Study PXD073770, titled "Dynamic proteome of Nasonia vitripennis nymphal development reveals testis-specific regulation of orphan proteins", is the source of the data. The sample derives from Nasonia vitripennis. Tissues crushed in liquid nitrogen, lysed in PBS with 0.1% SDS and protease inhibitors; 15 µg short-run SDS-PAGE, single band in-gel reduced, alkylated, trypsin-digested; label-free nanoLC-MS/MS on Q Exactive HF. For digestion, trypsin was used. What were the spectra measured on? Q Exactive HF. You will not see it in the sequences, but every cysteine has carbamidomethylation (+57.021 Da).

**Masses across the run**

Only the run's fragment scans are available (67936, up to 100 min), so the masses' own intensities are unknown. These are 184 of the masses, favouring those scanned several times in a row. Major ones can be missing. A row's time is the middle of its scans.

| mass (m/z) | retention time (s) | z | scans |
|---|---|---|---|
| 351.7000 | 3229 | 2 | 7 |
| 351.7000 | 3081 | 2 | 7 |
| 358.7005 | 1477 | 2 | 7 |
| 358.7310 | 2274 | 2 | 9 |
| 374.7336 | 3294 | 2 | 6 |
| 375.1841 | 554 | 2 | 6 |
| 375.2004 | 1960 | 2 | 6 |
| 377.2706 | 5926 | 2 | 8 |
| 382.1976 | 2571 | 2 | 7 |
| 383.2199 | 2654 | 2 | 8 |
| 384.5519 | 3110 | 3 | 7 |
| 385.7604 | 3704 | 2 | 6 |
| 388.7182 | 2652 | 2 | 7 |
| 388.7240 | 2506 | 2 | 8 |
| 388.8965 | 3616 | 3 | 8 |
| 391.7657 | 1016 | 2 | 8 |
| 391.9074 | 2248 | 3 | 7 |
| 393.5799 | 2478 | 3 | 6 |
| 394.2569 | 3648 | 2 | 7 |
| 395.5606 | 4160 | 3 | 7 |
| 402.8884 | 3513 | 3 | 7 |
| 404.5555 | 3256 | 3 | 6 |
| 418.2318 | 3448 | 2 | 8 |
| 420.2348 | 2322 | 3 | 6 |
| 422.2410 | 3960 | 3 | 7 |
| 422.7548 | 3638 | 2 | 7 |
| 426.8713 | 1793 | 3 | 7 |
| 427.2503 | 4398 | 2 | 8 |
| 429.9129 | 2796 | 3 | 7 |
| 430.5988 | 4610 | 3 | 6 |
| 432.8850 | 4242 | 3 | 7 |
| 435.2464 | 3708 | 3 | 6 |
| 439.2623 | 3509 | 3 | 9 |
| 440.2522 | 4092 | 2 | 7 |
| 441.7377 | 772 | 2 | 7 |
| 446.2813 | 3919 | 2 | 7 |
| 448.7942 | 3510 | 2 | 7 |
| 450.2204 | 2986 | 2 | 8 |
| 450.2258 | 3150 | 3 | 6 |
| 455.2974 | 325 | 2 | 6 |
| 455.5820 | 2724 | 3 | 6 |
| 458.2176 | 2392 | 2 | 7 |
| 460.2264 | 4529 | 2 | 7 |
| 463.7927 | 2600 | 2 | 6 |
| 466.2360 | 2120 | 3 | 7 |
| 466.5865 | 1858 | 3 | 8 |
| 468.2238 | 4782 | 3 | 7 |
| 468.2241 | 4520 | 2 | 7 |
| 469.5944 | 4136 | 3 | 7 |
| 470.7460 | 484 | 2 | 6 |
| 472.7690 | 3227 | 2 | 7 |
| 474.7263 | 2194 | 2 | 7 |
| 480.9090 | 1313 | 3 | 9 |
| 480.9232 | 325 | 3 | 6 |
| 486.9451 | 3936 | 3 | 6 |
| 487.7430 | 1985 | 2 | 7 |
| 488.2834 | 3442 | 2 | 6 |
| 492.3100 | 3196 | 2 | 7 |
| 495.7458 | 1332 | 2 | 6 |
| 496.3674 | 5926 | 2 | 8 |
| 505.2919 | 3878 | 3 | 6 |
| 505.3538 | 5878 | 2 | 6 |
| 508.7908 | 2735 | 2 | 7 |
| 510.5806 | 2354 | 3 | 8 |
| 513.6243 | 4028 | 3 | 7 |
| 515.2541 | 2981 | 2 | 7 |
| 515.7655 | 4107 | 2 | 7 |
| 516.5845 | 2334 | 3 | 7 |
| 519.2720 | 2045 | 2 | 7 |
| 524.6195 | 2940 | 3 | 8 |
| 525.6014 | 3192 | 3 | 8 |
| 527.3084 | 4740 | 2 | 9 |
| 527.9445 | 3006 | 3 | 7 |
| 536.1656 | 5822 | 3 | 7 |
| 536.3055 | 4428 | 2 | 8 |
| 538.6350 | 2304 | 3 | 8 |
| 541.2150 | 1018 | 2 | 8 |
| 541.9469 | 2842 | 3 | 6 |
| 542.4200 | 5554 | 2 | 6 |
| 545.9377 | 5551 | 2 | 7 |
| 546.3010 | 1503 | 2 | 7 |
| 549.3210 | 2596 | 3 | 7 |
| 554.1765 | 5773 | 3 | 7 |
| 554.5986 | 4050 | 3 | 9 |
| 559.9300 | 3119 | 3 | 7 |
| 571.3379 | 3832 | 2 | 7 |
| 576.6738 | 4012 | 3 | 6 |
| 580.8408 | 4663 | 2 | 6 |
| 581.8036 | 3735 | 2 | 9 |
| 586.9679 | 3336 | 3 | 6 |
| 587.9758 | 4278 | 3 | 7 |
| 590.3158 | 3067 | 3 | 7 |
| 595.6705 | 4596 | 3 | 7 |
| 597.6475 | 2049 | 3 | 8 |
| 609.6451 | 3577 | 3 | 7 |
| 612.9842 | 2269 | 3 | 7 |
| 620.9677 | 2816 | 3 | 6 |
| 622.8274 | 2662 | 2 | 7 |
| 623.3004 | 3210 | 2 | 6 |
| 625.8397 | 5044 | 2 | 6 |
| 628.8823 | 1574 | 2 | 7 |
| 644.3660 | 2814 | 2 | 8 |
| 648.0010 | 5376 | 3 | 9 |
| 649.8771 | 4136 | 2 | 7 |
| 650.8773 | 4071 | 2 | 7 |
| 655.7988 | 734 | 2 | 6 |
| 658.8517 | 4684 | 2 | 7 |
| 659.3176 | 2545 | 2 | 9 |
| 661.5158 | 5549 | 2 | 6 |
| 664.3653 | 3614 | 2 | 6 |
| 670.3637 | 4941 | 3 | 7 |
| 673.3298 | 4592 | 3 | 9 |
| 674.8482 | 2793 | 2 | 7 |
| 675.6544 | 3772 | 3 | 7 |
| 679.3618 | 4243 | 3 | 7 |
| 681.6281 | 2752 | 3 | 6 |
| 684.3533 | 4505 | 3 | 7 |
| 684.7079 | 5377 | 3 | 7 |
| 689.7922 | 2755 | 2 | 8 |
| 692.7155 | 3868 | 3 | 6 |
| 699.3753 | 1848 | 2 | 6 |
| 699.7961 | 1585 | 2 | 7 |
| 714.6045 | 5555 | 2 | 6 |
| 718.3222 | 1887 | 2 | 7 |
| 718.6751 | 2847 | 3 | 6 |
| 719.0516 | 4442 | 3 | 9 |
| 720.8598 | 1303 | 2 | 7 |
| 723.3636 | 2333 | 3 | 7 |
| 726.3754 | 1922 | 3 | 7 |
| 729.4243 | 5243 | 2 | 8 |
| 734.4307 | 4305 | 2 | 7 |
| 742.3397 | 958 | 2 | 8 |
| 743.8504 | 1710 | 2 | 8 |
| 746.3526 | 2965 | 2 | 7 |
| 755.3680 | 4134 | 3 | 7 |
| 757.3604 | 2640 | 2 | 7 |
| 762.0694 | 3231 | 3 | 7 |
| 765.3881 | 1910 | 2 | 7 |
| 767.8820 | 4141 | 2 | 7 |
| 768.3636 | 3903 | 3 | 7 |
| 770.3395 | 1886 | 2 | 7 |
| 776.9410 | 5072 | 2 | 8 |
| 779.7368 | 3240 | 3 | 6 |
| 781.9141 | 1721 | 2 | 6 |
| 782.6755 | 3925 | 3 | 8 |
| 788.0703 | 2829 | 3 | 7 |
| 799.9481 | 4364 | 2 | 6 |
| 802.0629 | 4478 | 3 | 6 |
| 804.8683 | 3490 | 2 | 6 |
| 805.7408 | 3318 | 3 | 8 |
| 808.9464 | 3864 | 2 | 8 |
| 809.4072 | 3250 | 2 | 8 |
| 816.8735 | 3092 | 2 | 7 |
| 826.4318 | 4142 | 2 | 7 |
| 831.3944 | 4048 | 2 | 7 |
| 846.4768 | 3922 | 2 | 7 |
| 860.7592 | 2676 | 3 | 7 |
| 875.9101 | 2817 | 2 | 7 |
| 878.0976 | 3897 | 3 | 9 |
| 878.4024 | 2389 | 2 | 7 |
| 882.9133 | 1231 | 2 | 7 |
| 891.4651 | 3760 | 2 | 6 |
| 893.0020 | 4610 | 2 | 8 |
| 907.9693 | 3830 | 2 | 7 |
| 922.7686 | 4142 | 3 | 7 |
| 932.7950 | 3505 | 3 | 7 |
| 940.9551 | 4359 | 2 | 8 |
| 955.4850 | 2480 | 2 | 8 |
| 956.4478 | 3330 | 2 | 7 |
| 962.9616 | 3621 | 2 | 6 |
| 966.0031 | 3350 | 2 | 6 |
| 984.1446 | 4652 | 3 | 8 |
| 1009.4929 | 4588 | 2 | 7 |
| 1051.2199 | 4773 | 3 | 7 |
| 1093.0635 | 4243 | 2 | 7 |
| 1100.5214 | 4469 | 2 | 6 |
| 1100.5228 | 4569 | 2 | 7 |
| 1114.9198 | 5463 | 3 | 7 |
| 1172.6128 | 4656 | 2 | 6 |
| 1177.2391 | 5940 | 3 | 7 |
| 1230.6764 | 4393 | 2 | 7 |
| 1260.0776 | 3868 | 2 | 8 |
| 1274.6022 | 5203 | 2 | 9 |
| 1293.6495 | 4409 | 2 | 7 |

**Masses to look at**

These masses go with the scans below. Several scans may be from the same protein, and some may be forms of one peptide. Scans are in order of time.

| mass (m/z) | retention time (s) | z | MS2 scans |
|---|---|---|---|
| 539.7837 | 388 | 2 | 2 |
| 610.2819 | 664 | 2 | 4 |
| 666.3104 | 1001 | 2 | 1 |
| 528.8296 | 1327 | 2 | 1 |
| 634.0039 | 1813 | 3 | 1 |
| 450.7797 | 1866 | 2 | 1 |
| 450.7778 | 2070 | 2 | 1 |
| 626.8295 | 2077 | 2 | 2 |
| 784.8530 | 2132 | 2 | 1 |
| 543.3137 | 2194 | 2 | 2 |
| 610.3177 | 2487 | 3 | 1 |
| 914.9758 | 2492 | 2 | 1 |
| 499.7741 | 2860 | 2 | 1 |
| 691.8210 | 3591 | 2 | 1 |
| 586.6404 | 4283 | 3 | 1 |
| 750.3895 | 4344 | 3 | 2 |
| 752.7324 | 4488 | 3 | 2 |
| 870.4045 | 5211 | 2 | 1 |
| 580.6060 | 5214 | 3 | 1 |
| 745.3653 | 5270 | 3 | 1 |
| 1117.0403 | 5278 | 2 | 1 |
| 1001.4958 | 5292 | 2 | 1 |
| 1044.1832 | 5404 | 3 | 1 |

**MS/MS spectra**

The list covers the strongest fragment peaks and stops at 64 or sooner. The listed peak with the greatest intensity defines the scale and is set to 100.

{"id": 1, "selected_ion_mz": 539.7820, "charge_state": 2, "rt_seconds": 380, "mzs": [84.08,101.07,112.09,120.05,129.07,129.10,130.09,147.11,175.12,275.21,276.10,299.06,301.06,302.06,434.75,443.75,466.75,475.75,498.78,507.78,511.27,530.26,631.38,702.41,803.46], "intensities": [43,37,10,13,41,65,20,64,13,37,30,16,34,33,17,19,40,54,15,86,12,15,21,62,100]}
Best match: GAM(ox)TAEQVKK
Est. probability: 0.99
Other contenders: n/a
Source protein: Alanine--tRNA ligase (A0A7M7QGL2)
Ions assigned: 84.08 = Imm-K-NH3, 101.07 = a(2), 129.07 = b(2), 129.10 = y(1)-H2O, 130.09 = y(1)-NH3, 147.11 = y(1), 275.21 = y(2), 276.10 = b(3), 443.75 = y(8)-CH4SO++, 466.75 = y(8)-H2O++, 475.75 = y(8)++, 507.78 = precursor-CH4SO++, 511.27 = y(9)++, 631.38 = y(5), 702.41 = y(6), 803.46 = y(7)

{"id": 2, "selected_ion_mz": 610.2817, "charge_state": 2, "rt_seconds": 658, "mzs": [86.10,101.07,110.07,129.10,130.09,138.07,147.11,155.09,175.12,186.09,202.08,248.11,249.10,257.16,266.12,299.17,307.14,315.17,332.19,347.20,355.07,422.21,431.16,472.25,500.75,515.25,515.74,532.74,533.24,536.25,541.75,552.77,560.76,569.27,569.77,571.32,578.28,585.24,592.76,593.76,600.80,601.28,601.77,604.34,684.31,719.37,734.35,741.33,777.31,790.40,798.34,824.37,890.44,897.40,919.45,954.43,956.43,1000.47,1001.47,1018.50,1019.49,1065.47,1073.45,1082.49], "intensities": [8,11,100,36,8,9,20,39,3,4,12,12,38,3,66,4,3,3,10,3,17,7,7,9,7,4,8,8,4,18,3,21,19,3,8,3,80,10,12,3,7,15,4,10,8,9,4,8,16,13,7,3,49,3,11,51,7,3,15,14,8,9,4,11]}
Best match: SNLKPDEECK
Est. probability: 0.45
Other contenders: n/a
Source protein: Alanine--tRNA ligase (A0A7M7QGL2), if the peptide is right
Ions assigned: 86.10 = Imm-L/I, 129.10 = y(1)-H2O, 130.09 = y(1)-NH3, 147.11 = y(1), 202.08 = b(2), 307.14 = y(2), 315.17 = b(3), 500.75 = y(8)-H2O++, 601.28 = precursor-H2O++, 601.77 = precursor-NH3++, 777.31 = y(6), 1000.47 = y(8)-H2O, 1001.47 = y(8)-NH3, 1018.50 = y(8), 1073.45 = b(9)

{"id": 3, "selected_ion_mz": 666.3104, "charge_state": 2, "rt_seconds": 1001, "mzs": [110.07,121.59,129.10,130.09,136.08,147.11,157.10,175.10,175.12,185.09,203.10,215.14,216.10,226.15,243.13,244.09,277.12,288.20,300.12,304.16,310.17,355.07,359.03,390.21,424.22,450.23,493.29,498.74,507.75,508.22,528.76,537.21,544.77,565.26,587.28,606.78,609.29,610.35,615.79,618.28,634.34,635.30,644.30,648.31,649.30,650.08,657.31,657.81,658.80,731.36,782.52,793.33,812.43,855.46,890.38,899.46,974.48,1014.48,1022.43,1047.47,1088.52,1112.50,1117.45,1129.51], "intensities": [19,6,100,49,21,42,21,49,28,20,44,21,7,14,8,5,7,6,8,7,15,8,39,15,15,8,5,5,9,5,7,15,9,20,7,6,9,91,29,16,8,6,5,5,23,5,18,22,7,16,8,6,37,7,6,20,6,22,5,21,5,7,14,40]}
Best match: TTDDSPKYNYK
Est. probability: 0.99
Other contenders: n/a
Source protein: Alanine--tRNA ligase (A0A7M7QGL2)
Ions assigned: 129.10 = y(1)-H2O, 130.09 = y(1)-NH3, 136.08 = Imm-Y, 147.11 = y(1), 185.09 = b(2)-H2O, 203.10 = b(2), 300.12 = b(3)-H2O, 310.17 = y(2), 424.22 = y(3), 450.23 = y(7)++, 498.74 = y(8)-H2O++, 507.75 = y(8)++, 565.26 = y(9)++, 587.28 = y(4), 606.78 = y(10)-H2O++, 615.79 = y(10)++, 657.31 = precursor-H2O++, 657.81 = precursor-H2O++ isotope, 812.43 = y(6), 890.38 = b(8)-H2O, 899.46 = y(7), 1014.48 = y(8), 1022.43 = b(9), 1112.50 = y(9)-NH3, 1129.51 = y(9)

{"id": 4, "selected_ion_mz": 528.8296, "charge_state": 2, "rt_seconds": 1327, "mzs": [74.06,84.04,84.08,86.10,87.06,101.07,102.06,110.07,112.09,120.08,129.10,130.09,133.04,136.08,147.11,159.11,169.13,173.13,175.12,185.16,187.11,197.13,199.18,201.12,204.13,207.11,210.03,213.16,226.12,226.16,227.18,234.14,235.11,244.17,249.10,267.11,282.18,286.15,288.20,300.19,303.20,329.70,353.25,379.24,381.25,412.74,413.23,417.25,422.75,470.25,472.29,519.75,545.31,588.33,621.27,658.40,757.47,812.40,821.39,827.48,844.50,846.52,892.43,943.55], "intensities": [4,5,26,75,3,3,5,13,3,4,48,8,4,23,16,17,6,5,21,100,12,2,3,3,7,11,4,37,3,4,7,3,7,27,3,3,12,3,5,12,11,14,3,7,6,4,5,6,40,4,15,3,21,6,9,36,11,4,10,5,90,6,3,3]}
Best match: LVSVIQNKR
Est. probability: 0.99
Other contenders: n/a
Source protein: Alanine--tRNA ligase (A0A7M7QGL2)
Ions assigned: 84.04 = Imm-Q-NH3, 84.08 = Imm-K-NH3, 86.10 = Imm-L/I, 87.06 = Imm-N, 101.07 = Imm-Q, 112.09 = Imm-R-NH3, 159.11 = internal-VS-CO, 175.12 = y(1), 185.16 = a(2), 187.11 = internal-VS, 213.16 = b(2), 282.18 = b(3)-H2O, 300.19 = b(3), 329.70 = y(5)++, 379.24 = y(6)++, 381.25 = b(4)-H2O, 417.25 = y(3), 422.75 = y(7)++, 472.29 = y(8)++, 545.31 = y(4), 658.40 = y(5), 757.47 = y(6), 844.50 = y(7)

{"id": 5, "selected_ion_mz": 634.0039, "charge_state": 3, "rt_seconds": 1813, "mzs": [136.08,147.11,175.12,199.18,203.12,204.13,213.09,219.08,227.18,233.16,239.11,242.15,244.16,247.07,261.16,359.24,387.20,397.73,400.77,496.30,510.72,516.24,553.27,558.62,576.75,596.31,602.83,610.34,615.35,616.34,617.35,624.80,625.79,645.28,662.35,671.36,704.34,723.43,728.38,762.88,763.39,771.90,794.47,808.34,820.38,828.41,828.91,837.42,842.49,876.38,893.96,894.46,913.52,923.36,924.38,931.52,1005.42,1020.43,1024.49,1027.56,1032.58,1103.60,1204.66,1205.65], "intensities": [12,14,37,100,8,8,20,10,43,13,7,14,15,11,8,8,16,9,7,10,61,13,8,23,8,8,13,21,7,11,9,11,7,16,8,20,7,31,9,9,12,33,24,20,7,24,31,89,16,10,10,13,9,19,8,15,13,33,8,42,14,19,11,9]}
Best match: LIMSNHTATHALNHALR
Est. probability: 0.99
Other contenders: n/a
Source protein: Alanine--tRNA ligase (A0A7M7QGL2)
Ions assigned: 175.12 = y(1), 199.18 = a(2), 219.08 = internal-MS, 227.18 = b(2), 239.11 = internal-HT, 359.24 = y(3), 397.73 = y(7)++, 496.30 = y(4), 558.62 = y(15)+++, 596.31 = y(16)+++, 602.83 = y(11)++, 610.34 = y(5), 662.35 = y(12)-H2O++, 671.36 = y(12)++, 723.43 = y(6), 728.38 = y(13)++, 762.88 = b(14)-NH3++, 763.39 = y(14)-NH3++, 771.90 = y(14)++, 794.47 = y(7), 828.41 = y(15)-H2O++, 828.91 = y(15)-NH3++, 837.42 = y(15)++, 893.96 = y(16)++, 894.46 = y(16)++ isotope, 931.52 = y(8), 1032.58 = y(9), 1103.60 = y(10), 1204.66 = y(11)
Another precursor seems to contribute: MDPDYEEPDR, charge 2, m/z 633.75; its peaks: 247.07 = b(2), 387.20 = y(3), 516.24 = y(4), 645.28 = y(5), 808.34 = y(6), 1020.43 = y(8)

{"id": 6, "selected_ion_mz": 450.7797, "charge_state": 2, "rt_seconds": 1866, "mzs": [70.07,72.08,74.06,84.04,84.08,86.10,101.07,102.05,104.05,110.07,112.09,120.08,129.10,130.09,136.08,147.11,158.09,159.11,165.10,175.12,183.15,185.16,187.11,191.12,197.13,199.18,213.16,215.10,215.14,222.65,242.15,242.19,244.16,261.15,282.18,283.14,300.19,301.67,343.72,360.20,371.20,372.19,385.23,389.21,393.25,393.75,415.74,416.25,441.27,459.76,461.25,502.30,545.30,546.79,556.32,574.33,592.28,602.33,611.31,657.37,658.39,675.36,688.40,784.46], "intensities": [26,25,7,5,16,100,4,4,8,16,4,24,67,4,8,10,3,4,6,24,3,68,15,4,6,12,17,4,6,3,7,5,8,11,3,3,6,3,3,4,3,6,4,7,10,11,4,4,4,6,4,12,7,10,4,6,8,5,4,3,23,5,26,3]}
Against scan 4, the neutral mass is about 156.10 Da lighter. Shared peaks include that scan's b(2) and b(3). Moved by the same mass: that scan's y(3) to 261.15 (y(2) here), y(4) to 389.21 (y(3) here), y(5) to 502.30 (y(4) here), y(7) to 688.40 (y(6) here).
Best match: LVSVIQNK
Est. probability: 0.99
Other contenders: n/a
Source protein: Alanine--tRNA ligase (A0A7M7QGL2)
Ions assigned: 72.08 = Imm-V, 84.04 = Imm-Q-NH3, 84.08 = Imm-K-NH3, 86.10 = Imm-L/I, 101.07 = Imm-Q, 129.10 = y(1)-H2O, 130.09 = y(1)-NH3, 147.11 = y(1), 159.11 = internal-VS-CO, 185.16 = a(2), 187.11 = internal-VS, 213.16 = b(2), 242.15 = internal-IQ, 261.15 = y(2), 282.18 = b(3)-H2O, 300.19 = b(3), 371.20 = y(3)-H2O, 372.19 = y(3)-NH3, 385.23 = y(7)-H2O++, 389.21 = y(3), 502.30 = y(4), 688.40 = y(6)

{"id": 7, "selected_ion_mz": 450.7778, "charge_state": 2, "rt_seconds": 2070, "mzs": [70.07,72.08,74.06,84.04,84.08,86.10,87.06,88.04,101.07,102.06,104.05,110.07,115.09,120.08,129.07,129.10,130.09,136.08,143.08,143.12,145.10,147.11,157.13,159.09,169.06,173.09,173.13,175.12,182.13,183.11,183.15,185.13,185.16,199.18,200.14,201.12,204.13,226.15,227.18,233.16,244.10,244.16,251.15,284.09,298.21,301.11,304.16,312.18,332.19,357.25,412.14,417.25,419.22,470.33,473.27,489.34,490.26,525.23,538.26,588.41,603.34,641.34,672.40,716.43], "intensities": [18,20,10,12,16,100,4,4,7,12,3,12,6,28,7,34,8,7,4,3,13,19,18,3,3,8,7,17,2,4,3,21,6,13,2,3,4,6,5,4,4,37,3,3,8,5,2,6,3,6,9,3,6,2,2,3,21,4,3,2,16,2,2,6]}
Best match: LAIIASQGK
Est. probability: 0.99
Other contenders: n/a
Source protein: Alanine--tRNA ligase (A0A7M7QGL2)
Ions assigned: 84.04 = Imm-Q-NH3, 84.08 = Imm-K-NH3, 86.10 = Imm-L/I, 101.07 = Imm-Q, 129.10 = y(1)-H2O, 130.09 = y(1)-NH3, 147.11 = y(1), 157.13 = a(2), 185.13 = b(2), 204.13 = y(2), 298.21 = b(3), 332.19 = y(3), 419.22 = y(4), 490.26 = y(5), 603.34 = y(6), 716.43 = y(7)

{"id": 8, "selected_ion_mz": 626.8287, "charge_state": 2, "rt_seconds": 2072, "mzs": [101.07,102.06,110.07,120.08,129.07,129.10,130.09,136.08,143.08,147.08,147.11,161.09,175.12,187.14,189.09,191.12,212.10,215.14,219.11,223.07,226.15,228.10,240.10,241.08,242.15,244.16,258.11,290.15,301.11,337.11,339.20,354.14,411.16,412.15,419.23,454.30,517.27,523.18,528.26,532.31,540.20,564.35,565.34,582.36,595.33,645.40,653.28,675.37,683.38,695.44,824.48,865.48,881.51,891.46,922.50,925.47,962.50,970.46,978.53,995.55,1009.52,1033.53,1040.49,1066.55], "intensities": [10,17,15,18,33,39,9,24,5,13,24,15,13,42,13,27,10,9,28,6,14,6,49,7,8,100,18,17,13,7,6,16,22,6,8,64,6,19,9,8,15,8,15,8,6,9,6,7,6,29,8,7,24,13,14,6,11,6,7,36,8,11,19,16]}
Best match: EQNGELQPLPK
Est. probability: 0.99
Other contenders: n/a
Source protein: Alanine--tRNA ligase (A0A7M7QGL2)
Ions assigned: 101.07 = Imm-Q, 102.06 = a(1), 129.10 = y(1)-H2O, 130.09 = y(1)-NH3, 147.11 = y(1), 226.15 = y(2)-H2O, 240.10 = b(2)-H2O, 242.15 = internal-LQ, 244.16 = y(2), 258.11 = b(2), 301.11 = internal-NGE, 339.20 = internal-LQP, 354.14 = b(3)-H2O, 411.16 = b(4)-H2O, 454.30 = y(4), 540.20 = b(5)-H2O, 565.34 = y(5)-NH3, 582.36 = y(5), 653.28 = b(6)-H2O, 695.44 = y(6), 824.48 = y(7), 881.51 = y(8), 978.53 = y(9)-NH3, 995.55 = y(9)
Another precursor seems to contribute: TSGSGGYLLNGTK, charge 2, m/z 627.82; its peaks: 189.09 = b(2), 419.23 = y(4), 532.31 = y(5), 645.40 = y(6), 865.48 = y(8), 922.50 = y(9), 1009.52 = y(10), 1066.55 = y(11)

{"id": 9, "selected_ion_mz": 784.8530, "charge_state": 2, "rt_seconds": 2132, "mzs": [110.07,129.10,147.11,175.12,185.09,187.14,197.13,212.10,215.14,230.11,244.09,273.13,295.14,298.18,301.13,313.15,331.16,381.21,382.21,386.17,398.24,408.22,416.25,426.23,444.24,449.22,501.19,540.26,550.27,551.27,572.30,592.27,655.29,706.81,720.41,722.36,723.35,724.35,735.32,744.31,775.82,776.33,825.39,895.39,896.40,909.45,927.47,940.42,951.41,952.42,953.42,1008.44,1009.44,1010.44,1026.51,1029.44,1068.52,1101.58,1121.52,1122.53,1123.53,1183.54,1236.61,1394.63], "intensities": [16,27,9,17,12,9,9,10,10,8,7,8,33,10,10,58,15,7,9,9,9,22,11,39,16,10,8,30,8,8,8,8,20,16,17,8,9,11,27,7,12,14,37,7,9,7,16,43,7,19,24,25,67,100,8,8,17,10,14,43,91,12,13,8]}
Best match: VGNDDKDGIDMAYR
Est. probability: 0.99
Other contenders: n/a
Source protein: Alanine--tRNA ligase (A0A7M7QGL2)
Ions assigned: 129.10 = a(2), 175.12 = y(1), 386.17 = b(4), 501.19 = b(5), 540.26 = y(4), 592.27 = y(10)++, 655.29 = y(5), 706.81 = y(12)++, 735.32 = y(13)++, 744.31 = b(7), 825.39 = y(7), 940.42 = y(8), 1029.44 = b(10), 1068.52 = y(9), 1183.54 = y(10)

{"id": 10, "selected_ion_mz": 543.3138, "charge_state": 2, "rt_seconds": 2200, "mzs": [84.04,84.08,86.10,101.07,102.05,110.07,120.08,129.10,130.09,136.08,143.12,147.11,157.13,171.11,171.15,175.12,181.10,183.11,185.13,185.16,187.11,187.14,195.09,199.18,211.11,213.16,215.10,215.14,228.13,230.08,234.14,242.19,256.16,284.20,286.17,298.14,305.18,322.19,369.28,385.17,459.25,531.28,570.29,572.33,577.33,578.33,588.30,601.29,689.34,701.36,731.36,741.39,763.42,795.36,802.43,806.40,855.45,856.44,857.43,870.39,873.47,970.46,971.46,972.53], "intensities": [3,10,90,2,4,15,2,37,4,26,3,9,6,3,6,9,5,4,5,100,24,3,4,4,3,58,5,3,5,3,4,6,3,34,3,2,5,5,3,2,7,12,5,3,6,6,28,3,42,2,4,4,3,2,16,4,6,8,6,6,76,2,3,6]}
Best match: IVALTGPEASK
Est. probability: 0.99
Other contenders: n/a
Source protein: Alanine--tRNA ligase (A0A7M7QGL2)
Ions assigned: 84.04 = Imm-E-H2O, 84.08 = Imm-K-NH3, 86.10 = Imm-L/I, 102.05 = Imm-E, 129.10 = y(1)-H2O, 130.09 = y(1)-NH3, 143.12 = internal-VA-CO, 147.11 = y(1), 157.13 = internal-AL-CO, 171.11 = internal-VA, 185.13 = internal-AL, 185.16 = a(2), 187.14 = internal-LT-CO, 213.16 = b(2), 215.14 = internal-LT, 234.14 = y(2), 284.20 = b(3), 286.17 = internal-ALT, 298.14 = internal-PEA, 305.18 = y(3), 385.17 = internal-TGPE, 531.28 = y(5), 588.30 = y(6), 689.34 = y(7), 802.43 = y(8), 855.45 = y(9)-H2O, 856.44 = y(9)-NH3, 873.47 = y(9), 972.53 = y(10)

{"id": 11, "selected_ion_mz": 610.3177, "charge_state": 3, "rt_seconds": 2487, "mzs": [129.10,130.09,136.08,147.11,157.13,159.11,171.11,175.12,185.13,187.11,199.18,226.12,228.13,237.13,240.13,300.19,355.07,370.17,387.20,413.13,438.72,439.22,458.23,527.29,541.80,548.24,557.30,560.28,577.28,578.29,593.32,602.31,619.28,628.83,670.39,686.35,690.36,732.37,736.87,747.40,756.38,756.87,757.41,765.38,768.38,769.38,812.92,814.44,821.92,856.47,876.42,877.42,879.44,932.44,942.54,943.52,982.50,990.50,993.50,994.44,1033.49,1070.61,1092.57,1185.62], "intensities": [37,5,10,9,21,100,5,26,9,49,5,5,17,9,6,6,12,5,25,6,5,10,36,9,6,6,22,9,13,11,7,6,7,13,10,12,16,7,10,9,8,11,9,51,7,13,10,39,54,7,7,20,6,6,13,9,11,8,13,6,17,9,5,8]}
Best match: SVLGTDADQKGSLVAPDR
Est. probability: 0.99
Other contenders: n/a
Source protein: Alanine--tRNA ligase (A0A7M7QGL2)
Ions assigned: 159.11 = a(2), 171.11 = internal-LG, 175.12 = y(1), 187.11 = b(2), 300.19 = b(3), 370.17 = y(3)-NH3, 387.20 = y(3), 458.23 = y(4), 527.29 = y(10)-NH3++, 557.30 = y(5), 593.32 = y(11)++, 628.83 = y(12)++, 670.39 = y(6), 736.87 = y(14)++, 756.38 = y(15)-H2O++, 756.87 = y(15)-NH3++, 757.41 = y(7), 765.38 = y(15)++, 812.92 = y(16)-H2O++, 814.44 = y(8), 821.92 = y(16)++, 942.54 = y(9), 1185.62 = y(11)

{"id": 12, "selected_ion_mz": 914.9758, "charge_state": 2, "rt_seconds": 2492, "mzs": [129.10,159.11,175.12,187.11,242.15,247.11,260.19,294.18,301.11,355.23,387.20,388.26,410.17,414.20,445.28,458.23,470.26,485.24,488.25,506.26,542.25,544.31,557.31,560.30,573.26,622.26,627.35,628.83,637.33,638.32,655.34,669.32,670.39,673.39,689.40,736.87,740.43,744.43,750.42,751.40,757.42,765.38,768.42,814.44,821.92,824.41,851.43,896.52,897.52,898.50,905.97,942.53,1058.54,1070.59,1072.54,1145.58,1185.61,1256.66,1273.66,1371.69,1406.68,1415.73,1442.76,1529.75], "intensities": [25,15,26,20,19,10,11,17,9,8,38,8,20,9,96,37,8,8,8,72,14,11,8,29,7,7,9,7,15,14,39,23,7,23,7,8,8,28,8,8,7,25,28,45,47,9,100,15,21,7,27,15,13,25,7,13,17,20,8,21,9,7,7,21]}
The same neutral mass as scan 11, at another charge and at about the same time. The peaks in common include scan 11's y(7), y(8), y(9), y(11), y(12)++, y(14)++, y(15)++ and y(16)++.
Best match: SVLGTDADQKGSLVAPDR
Est. probability: 0.99
Other contenders: n/a
Source protein: Alanine--tRNA ligase (A0A7M7QGL2)
Ions assigned: 159.11 = a(2), 175.12 = y(1), 187.11 = b(2), 387.20 = y(3), 458.23 = y(4), 557.31 = y(5), 628.83 = y(12)++, 670.39 = y(6), 736.87 = y(14)++, 757.42 = y(7), 765.38 = y(15)++, 814.44 = y(8), 821.92 = y(16)++, 905.97 = precursor-H2O++, 942.53 = y(9), 1070.59 = y(10), 1072.54 = b(11), 1185.61 = y(11), 1256.66 = y(12), 1371.69 = b(14), 1442.76 = b(15), 1529.75 = y(15)

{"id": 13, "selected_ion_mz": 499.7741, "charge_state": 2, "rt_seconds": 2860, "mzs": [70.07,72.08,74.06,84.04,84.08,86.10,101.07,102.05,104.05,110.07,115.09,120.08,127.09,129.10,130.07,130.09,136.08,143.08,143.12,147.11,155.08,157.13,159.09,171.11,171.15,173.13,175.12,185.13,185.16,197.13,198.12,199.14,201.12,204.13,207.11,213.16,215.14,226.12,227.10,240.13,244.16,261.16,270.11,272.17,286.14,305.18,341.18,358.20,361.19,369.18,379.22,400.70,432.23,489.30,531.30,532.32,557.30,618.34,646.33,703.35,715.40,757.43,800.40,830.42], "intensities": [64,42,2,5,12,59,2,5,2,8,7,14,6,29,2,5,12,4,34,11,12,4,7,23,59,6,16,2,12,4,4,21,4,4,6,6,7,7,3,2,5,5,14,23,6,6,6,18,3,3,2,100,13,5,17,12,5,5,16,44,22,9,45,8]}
Best match: VVPGDVAWR
Est. probability: 0.99
Other contenders: n/a
Source protein: Alanine--tRNA ligase (A0A7M7QGL2)
Ions assigned: 70.07 = Imm-P, 72.08 = Imm-V, 127.09 = internal-PG-CO, 155.08 = internal-PG, 159.09 = Imm-W, 171.15 = a(2), 175.12 = y(1), 197.13 = internal-VP, 199.14 = b(2), 270.11 = internal-PGD, 361.19 = y(2), 400.70 = y(7)++, 432.23 = y(3), 531.30 = y(4), 646.33 = y(5), 703.35 = y(6), 800.40 = y(7)
Another precursor seems to contribute: GLDPEALTGK, charge 2, m/z 500.77; its peaks: 147.11 = y(1), 171.11 = b(2), 204.13 = y(2), 286.14 = b(3), 305.18 = y(3), 489.30 = y(5), 618.34 = y(6), 715.40 = y(7), 830.42 = y(8)

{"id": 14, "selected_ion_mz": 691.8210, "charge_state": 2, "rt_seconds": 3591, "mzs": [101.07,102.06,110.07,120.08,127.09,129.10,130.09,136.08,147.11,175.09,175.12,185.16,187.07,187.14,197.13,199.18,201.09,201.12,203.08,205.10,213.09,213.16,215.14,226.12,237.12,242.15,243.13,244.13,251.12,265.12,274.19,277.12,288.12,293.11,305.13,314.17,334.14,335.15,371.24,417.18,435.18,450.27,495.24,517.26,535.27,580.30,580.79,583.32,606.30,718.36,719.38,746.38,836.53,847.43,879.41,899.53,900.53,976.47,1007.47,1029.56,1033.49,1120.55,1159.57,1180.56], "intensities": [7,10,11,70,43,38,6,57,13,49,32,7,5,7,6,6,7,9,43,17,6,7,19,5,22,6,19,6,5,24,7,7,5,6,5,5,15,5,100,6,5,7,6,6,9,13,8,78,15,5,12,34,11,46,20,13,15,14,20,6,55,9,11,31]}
Best match: AMFGETYPDPVR
Est. probability: 0.99
Other contenders: n/a
Source protein: Alanine--tRNA ligase (A0A7M7QGL2)
Ions assigned: 102.06 = Imm-E, 120.08 = Imm-F, 136.08 = Imm-Y, 175.09 = a(2), 175.12 = y(1), 187.07 = internal-GE, 197.13 = internal-PV, 203.08 = b(2), 205.10 = internal-FG, 213.09 = internal-PD, 237.12 = internal-TY-CO, 265.12 = internal-TY, 274.19 = y(2), 288.12 = internal-GET, 334.14 = internal-FGE, 371.24 = y(3), 583.32 = y(5), 746.38 = y(6), 847.43 = y(7), 976.47 = y(8), 1033.49 = y(9), 1180.56 = y(10)

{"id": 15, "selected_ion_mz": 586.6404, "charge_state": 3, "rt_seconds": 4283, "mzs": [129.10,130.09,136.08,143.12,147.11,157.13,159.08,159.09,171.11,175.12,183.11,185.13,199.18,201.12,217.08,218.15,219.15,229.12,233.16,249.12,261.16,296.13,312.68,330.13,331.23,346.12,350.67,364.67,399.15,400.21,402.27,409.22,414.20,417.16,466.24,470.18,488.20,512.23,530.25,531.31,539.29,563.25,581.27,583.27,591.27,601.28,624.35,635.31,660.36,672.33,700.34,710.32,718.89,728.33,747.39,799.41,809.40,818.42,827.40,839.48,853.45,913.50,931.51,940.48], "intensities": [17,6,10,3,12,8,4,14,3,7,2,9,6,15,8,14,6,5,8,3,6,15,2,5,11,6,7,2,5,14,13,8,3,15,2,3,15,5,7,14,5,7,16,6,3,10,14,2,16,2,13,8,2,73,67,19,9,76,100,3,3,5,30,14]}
Best match: TGHIGDFVIASEEAIAK
Est. probability: 0.99
Other contenders: n/a
Source protein: Alanine--tRNA ligase (A0A7M7QGL2)
Ions assigned: 129.10 = y(1)-H2O, 130.09 = y(1)-NH3, 143.12 = internal-IG-CO, 147.11 = y(1), 157.13 = internal-IA-CO, 159.08 = b(2), 171.11 = internal-IG, 185.13 = internal-IA, 201.12 = y(2)-NH3, 217.08 = internal-SE, 218.15 = y(2), 296.13 = b(3), 330.13 = internal-EEA, 331.23 = y(3), 346.12 = internal-SEE, 364.67 = b(7)++, 402.27 = y(4), 409.22 = b(4), 414.20 = b(8)++, 417.16 = internal-ASEE, 466.24 = b(5), 531.31 = y(5), 563.25 = b(6)-H2O, 581.27 = b(6), 660.36 = y(6), 700.34 = a(7), 710.32 = b(7)-H2O, 728.33 = b(7), 747.39 = y(7), 799.41 = a(8), 809.40 = b(8)-H2O, 818.42 = y(8), 827.40 = b(8), 913.50 = y(9)-H2O, 931.51 = y(9), 940.48 = b(9)

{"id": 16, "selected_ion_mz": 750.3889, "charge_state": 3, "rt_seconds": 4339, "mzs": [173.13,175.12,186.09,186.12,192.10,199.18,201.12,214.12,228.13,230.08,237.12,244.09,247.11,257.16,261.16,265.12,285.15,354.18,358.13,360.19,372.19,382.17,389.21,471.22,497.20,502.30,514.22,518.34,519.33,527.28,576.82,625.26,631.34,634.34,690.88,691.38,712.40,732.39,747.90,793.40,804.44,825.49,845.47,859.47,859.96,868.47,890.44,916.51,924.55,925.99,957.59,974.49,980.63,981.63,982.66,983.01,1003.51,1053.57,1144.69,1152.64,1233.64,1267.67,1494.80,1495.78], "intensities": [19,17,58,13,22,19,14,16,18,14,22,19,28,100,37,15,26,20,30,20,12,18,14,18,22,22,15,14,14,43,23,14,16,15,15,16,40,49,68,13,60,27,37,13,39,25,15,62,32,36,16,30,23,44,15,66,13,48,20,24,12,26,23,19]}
Best match: AGGVNDQINLDVHAITELQNK
Est. probability: 0.99
Other contenders: n/a
Source protein: Alanine--tRNA ligase (A0A7M7QGL2)
Ions assigned: 186.09 = b(3), 186.12 = internal-VN-CO, 214.12 = internal-VN, 228.13 = internal-IN, 230.08 = internal-ND, 244.09 = internal-DQ, 257.16 = a(4), 261.16 = y(2), 285.15 = b(4), 358.13 = internal-NDQ, 372.19 = y(3)-NH3, 382.17 = b(5)-NH3, 389.21 = y(3), 471.22 = internal-NDQI, 497.20 = b(6)-NH3, 502.30 = y(4), 514.22 = b(6), 527.28 = y(9)++, 576.82 = y(10)++, 625.26 = b(7)-NH3, 631.34 = y(5), 634.34 = y(11)++, 690.88 = y(12)++, 691.38 = y(12)++ isotope, 732.39 = y(6), 747.90 = y(13)++, 804.44 = y(14)++, 845.47 = y(7), 859.47 = y(15)-H2O++, 859.96 = y(15)-NH3++, 868.47 = y(15)++, 916.51 = y(8), 925.99 = y(16)++, 974.49 = y(17)-NH3++, 983.01 = y(17)++, 1053.57 = y(9), 1152.64 = y(10), 1267.67 = y(11), 1494.80 = y(13)

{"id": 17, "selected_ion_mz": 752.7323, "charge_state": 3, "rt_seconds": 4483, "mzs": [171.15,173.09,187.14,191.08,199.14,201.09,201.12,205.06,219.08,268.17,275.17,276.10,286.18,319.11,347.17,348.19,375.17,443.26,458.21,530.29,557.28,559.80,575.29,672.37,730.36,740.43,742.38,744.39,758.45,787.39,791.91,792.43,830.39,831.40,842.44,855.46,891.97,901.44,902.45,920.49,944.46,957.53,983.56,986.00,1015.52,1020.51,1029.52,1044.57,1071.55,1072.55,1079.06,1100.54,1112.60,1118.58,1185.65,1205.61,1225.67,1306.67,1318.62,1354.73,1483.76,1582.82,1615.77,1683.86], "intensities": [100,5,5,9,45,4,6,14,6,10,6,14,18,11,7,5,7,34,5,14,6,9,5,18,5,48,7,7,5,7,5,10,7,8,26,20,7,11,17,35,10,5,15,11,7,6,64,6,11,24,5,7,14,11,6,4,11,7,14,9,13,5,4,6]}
Best match: VVSMGVTVEELEKDPLSPAGAK
Est. probability: 0.99
Other contenders: n/a
Source protein: Alanine--tRNA ligase (A0A7M7QGL2)
Ions assigned: 171.15 = a(2), 191.08 = internal-SM-CO, 199.14 = b(2), 201.12 = y(2)-NH3, 219.08 = internal-SM, 268.17 = b(3)-H2O, 275.17 = y(3), 276.10 = internal-SMG, 286.18 = b(3), 375.17 = internal-VSMG, 443.26 = y(5), 530.29 = y(6), 740.43 = y(8), 742.38 = y(14)++, 791.91 = y(15)++, 842.44 = y(16)++, 855.46 = y(9), 891.97 = y(17)++, 920.49 = y(18)++, 983.56 = y(10), 986.00 = y(19)++, 1020.51 = y(20)-H2O++, 1029.52 = y(20)++, 1079.06 = y(21)++, 1112.60 = y(11), 1225.67 = y(12), 1354.73 = y(13), 1483.76 = y(14), 1582.82 = y(15), 1683.86 = y(16)

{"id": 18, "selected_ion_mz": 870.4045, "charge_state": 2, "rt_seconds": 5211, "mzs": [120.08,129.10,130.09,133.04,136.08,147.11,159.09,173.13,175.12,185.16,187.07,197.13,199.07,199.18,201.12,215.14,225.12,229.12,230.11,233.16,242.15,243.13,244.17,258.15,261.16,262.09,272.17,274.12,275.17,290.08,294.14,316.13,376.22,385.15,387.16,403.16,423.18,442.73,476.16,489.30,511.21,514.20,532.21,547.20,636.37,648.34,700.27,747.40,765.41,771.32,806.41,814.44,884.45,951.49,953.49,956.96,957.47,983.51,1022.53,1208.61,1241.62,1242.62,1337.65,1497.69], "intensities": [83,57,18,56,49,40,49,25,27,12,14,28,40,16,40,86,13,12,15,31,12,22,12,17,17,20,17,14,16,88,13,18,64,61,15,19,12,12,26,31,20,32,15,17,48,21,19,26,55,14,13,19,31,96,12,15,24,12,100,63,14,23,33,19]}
Best match: EICEWAWEFLTQK
Est. probability: 0.99
Other contenders: n/a
Source protein: Alanine--tRNA ligase (A0A7M7QGL2)
Ions assigned: 120.08 = Imm-F, 129.10 = y(1)-H2O, 130.09 = y(1)-NH3, 133.04 = Imm-C(cam), 147.11 = y(1), 159.09 = Imm-W, 215.14 = a(2), 225.12 = b(2)-H2O, 230.11 = internal-TQ, 243.13 = b(2), 258.15 = y(2)-NH3, 262.09 = internal-CE-CO, 274.12 = internal-IC, 275.17 = y(2), 290.08 = internal-CE, 316.13 = internal-EW, 376.22 = y(3), 385.15 = b(3)-H2O, 387.16 = internal-EWA, 403.16 = b(3), 476.16 = internal-CEW, 489.30 = y(4), 514.20 = b(4)-H2O, 532.21 = b(4), 547.20 = internal-CEWA, 636.37 = y(5), 700.27 = b(5)-H2O, 747.40 = y(6)-H2O, 765.41 = y(6), 771.32 = b(6)-H2O, 951.49 = y(7), 1022.53 = y(8), 1208.61 = y(9), 1337.65 = y(10), 1497.69 = y(11)

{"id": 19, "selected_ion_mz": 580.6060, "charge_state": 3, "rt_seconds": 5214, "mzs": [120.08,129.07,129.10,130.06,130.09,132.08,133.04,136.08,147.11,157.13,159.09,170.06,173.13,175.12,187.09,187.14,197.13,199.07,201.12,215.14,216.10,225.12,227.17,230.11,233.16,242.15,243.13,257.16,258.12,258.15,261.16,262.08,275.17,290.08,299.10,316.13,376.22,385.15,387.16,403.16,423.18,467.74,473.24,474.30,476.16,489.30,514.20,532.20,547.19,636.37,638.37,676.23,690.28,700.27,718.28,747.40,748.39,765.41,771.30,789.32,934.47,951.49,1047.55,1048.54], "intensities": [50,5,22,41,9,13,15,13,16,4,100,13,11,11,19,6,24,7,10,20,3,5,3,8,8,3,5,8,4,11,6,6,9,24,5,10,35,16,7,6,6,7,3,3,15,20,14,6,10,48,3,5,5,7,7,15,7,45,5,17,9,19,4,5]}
Same neutral mass as scan 18, at another charge and at about the same time. Recurring here: that scan's b(4), y(1), y(2), y(3), y(4), y(5), y(6) and y(7).
Best match: EICEWAWEFLTQK
Est. probability: 0.99
Other contenders: n/a
Source protein: Alanine--tRNA ligase (A0A7M7QGL2)
Ions assigned: 120.08 = Imm-F, 129.10 = y(1)-H2O, 130.09 = y(1)-NH3, 133.04 = Imm-C(cam), 147.11 = y(1), 159.09 = Imm-W, 215.14 = a(2), 225.12 = b(2)-H2O, 233.16 = internal-FL-CO, 243.13 = b(2), 257.16 = y(2)-H2O, 261.16 = internal-FL, 262.08 = internal-CE-CO, 275.17 = y(2), 290.08 = internal-CE, 316.13 = internal-EW, 376.22 = y(3), 385.15 = b(3)-H2O, 403.16 = b(3), 467.74 = y(7)-NH3++, 476.16 = internal-CEW, 489.30 = y(4), 514.20 = b(4)-H2O, 532.20 = b(4), 547.19 = internal-CEWA, 636.37 = y(5), 700.27 = b(5)-H2O, 718.28 = b(5), 747.40 = y(6)-H2O, 765.41 = y(6), 789.32 = b(6), 934.47 = y(7)-NH3, 951.49 = y(7)

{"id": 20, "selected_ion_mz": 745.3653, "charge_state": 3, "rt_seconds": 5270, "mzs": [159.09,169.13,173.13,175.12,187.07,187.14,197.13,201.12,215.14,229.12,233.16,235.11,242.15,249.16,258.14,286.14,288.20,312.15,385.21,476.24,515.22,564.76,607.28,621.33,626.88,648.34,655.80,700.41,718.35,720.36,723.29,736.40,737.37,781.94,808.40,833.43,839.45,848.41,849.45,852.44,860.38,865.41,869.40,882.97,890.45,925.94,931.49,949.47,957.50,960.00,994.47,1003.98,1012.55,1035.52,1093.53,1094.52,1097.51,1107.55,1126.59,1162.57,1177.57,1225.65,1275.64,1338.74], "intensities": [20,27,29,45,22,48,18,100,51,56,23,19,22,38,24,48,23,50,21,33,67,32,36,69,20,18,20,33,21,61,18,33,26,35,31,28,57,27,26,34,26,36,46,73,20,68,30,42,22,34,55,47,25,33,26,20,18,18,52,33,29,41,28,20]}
Best match: LYDTYGFPVDLTQLMAEEK isolated at M+1
Est. probability: 0.90
Other contenders: n/a
Source protein: Alanine--tRNA ligase (A0A7M7QGL2)
Ions assigned: 249.16 = a(2), 258.14 = y(2)-H2O, 476.24 = y(4), 607.28 = y(5), 720.36 = y(6), 848.41 = y(7), 860.38 = b(7), 949.47 = y(8), 1177.57 = y(10)

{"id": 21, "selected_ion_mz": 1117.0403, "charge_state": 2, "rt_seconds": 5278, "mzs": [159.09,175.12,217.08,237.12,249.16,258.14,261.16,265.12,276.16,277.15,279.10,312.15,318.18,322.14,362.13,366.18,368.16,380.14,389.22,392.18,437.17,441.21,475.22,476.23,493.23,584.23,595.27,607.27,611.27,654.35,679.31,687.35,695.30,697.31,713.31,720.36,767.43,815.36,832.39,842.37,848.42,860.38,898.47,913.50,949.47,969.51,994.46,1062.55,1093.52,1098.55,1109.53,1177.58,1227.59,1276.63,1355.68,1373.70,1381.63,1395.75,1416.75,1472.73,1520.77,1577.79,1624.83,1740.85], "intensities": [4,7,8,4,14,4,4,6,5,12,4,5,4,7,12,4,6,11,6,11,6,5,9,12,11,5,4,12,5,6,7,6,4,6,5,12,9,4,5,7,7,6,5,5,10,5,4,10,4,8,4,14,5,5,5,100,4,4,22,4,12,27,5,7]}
Best match: LYDTYGFPVDLTQLMAEEK
Est. probability: 0.99
Other contenders: n/a
Source protein: Alanine--tRNA ligase (A0A7M7QGL2)
Ions assigned: 217.08 = internal-DT, 237.12 = internal-TY-CO, 249.16 = a(2), 258.14 = y(2)-H2O, 265.12 = internal-TY, 276.16 = y(2), 277.15 = b(2), 279.10 = internal-YD, 312.15 = internal-PVD, 322.14 = internal-TYG, 362.13 = internal-YDT-H2O, 368.16 = internal-YGF, 380.14 = internal-YDT, 392.18 = b(3), 437.17 = internal-DTYG, 475.22 = b(4)-H2O, 476.23 = y(4), 493.23 = b(4), 607.27 = y(5), 654.35 = internal-PVDLTQ, 687.35 = y(12)++, 695.30 = b(6)-H2O, 713.31 = b(6), 720.36 = y(6), 832.39 = a(7), 842.37 = b(7)-H2O, 848.42 = y(7), 860.38 = b(7), 949.47 = y(8), 1062.55 = y(9), 1177.58 = y(10), 1355.68 = y(12)-H2O, 1373.70 = y(12), 1520.77 = y(13), 1577.79 = y(14), 1740.85 = y(15)

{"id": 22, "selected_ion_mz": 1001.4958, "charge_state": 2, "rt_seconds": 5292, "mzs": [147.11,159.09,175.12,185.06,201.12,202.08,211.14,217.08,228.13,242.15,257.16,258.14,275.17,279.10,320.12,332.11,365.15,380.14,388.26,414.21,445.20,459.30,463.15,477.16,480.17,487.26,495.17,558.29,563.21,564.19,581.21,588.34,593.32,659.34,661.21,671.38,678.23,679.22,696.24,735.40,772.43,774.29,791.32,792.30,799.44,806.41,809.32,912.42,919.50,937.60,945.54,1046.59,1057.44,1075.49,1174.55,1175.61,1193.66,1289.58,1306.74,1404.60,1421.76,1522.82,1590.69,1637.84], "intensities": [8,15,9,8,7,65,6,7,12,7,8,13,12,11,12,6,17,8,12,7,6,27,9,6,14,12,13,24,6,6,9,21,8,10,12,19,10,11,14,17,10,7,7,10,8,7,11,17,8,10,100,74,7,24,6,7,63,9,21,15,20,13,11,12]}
Best match: SNYDTDLFTPLFEAIQK
Est. probability: 0.99
Other contenders: n/a
Source protein: Alanine--tRNA ligase (A0A7M7QGL2)
Ions assigned: 147.11 = y(1), 185.06 = b(2)-NH3, 202.08 = b(2), 211.14 = internal-PL, 217.08 = internal-DT, 242.15 = internal-IQ, 257.16 = y(2)-H2O, 258.14 = y(2)-NH3, 275.17 = y(2), 279.10 = internal-YD, 332.11 = internal-DTD, 365.15 = b(3), 380.14 = internal-YDT, 388.26 = y(3), 459.30 = y(4), 463.15 = b(4)-NH3, 480.17 = b(4), 487.26 = internal-PLFE, 495.17 = internal-YDTD, 558.29 = internal-PLFEA, 563.21 = b(5)-H2O, 564.19 = b(5)-NH3, 581.21 = b(5), 588.34 = y(5), 671.38 = internal-PLFEAI, 678.23 = b(6)-H2O, 679.22 = b(6)-NH3, 696.24 = b(6), 735.40 = y(6), 791.32 = b(7)-H2O, 792.30 = b(7)-NH3, 809.32 = b(7), 945.54 = y(8), 1046.59 = y(9), 1057.44 = b(9), 1193.66 = y(10), 1306.74 = y(11), 1421.76 = y(12), 1522.82 = y(13), 1637.84 = y(14)
Another precursor seems to contribute: INWWDDVYGFDMSSIR, charge 2, m/z 1002.45; its peaks: 175.12 = y(1), 228.13 = b(2), 414.21 = b(3), 912.42 = y(8), 1075.49 = y(9), 1174.55 = y(10), 1289.58 = y(11), 1404.60 = y(12), 1590.69 = y(13)

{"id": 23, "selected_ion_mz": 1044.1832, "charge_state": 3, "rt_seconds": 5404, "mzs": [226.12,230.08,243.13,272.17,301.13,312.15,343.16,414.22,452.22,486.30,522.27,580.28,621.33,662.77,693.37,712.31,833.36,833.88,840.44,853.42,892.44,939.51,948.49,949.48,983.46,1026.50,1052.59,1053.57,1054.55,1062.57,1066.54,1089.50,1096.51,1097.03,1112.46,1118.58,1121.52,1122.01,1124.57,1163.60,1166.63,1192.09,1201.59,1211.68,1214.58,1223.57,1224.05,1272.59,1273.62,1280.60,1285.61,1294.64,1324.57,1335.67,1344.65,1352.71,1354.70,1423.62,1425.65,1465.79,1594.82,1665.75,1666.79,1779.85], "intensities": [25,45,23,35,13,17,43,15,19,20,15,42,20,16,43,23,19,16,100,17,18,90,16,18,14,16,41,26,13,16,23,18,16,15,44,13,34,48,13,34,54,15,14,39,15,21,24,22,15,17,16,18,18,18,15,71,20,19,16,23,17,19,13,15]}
Best match: EAAHLVNM(ox)DDPDVLEIWNLVFIQYNR
Est. probability: 0.99
Other contenders: n/a
Source protein: Alanine--tRNA ligase (A0A7M7QGL2)
Ions assigned: 243.13 = internal-LE, 301.13 = internal-WN, 312.15 = internal-PDV, 414.22 = internal-IWN, 452.22 = y(3), 522.27 = b(5), 580.28 = y(4), 621.33 = b(6), 662.77 = b(12)++, 693.37 = y(5), 712.31 = b(13)++, 833.36 = b(15)++, 840.44 = y(6), 939.51 = y(7), 1052.59 = y(8), 1096.51 = b(19)++, 1112.46 = b(10), 1166.63 = y(9), 1335.67 = y(10)-NH3, 1352.71 = y(10), 1423.62 = b(13), 1465.79 = y(11), 1594.82 = y(12), 1665.75 = b(15)

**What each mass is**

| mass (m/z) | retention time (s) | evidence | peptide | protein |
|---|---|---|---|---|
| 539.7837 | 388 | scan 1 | GAM(ox)TAEQVKK | Alanine--tRNA ligase (A0A7M7QGL2) |
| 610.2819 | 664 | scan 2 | SNLKPDEECK (only a guess) | Alanine--tRNA ligase (A0A7M7QGL2), if the peptide is right |
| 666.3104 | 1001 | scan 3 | TTDDSPKYNYK | Alanine--tRNA ligase (A0A7M7QGL2) |
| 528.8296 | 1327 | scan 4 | LVSVIQNKR | Alanine--tRNA ligase (A0A7M7QGL2) |
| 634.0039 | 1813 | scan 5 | LIMSNHTATHALNHALR | Alanine--tRNA ligase (A0A7M7QGL2) |
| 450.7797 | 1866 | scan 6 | LVSVIQNK | Alanine--tRNA ligase (A0A7M7QGL2) |
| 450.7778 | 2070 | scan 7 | LAIIASQGK | Alanine--tRNA ligase (A0A7M7QGL2) |
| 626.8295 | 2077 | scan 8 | EQNGELQPLPK | Alanine--tRNA ligase (A0A7M7QGL2) |
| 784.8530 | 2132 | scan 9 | VGNDDKDGIDMAYR | Alanine--tRNA ligase (A0A7M7QGL2) |
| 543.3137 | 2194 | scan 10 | IVALTGPEASK | Alanine--tRNA ligase (A0A7M7QGL2) |
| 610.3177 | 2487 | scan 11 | SVLGTDADQKGSLVAPDR | Alanine--tRNA ligase (A0A7M7QGL2) |
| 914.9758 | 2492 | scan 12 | SVLGTDADQKGSLVAPDR | Alanine--tRNA ligase (A0A7M7QGL2) |
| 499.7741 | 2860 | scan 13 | VVPGDVAWR | Alanine--tRNA ligase (A0A7M7QGL2) |
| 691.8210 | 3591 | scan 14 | AMFGETYPDPVR | Alanine--tRNA ligase (A0A7M7QGL2) |
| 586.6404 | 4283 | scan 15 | TGHIGDFVIASEEAIAK | Alanine--tRNA ligase (A0A7M7QGL2) |
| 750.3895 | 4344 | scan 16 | AGGVNDQINLDVHAITELQNK | Alanine--tRNA ligase (A0A7M7QGL2) |
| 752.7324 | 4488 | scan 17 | VVSMGVTVEELEKDPLSPAGAK | Alanine--tRNA ligase (A0A7M7QGL2) |
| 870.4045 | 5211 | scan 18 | EICEWAWEFLTQK | Alanine--tRNA ligase (A0A7M7QGL2) |
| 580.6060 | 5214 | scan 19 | EICEWAWEFLTQK | Alanine--tRNA ligase (A0A7M7QGL2) |
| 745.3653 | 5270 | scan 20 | LYDTYGFPVDLTQLMAEEK isolated at M+1 | Alanine--tRNA ligase (A0A7M7QGL2) |
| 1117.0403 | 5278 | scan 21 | LYDTYGFPVDLTQLMAEEK | Alanine--tRNA ligase (A0A7M7QGL2) |
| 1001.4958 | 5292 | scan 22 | SNYDTDLFTPLFEAIQK | Alanine--tRNA ligase (A0A7M7QGL2) |
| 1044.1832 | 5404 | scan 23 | EAAHLVNM(ox)DDPDVLEIWNLVFIQYNR | Alanine--tRNA ligase (A0A7M7QGL2) |

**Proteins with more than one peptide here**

- Scans 1, 3, 4, 5, 6, 7, 8, 9, 10, 11, 12, 13, 14, 15, 16, 17, 18, 19, 20, 21, 22 and 23: 19 peptides of Alanine--tRNA ligase (A0A7M7QGL2). These scans cover residues 112-124, 198-234, 246-271, 282-295, 404-431, 446-475, 479-489, 600-634, 643-652, 685-718, 732-748 and 753-763 of its 1180 residues. Scan 2 may belong here too.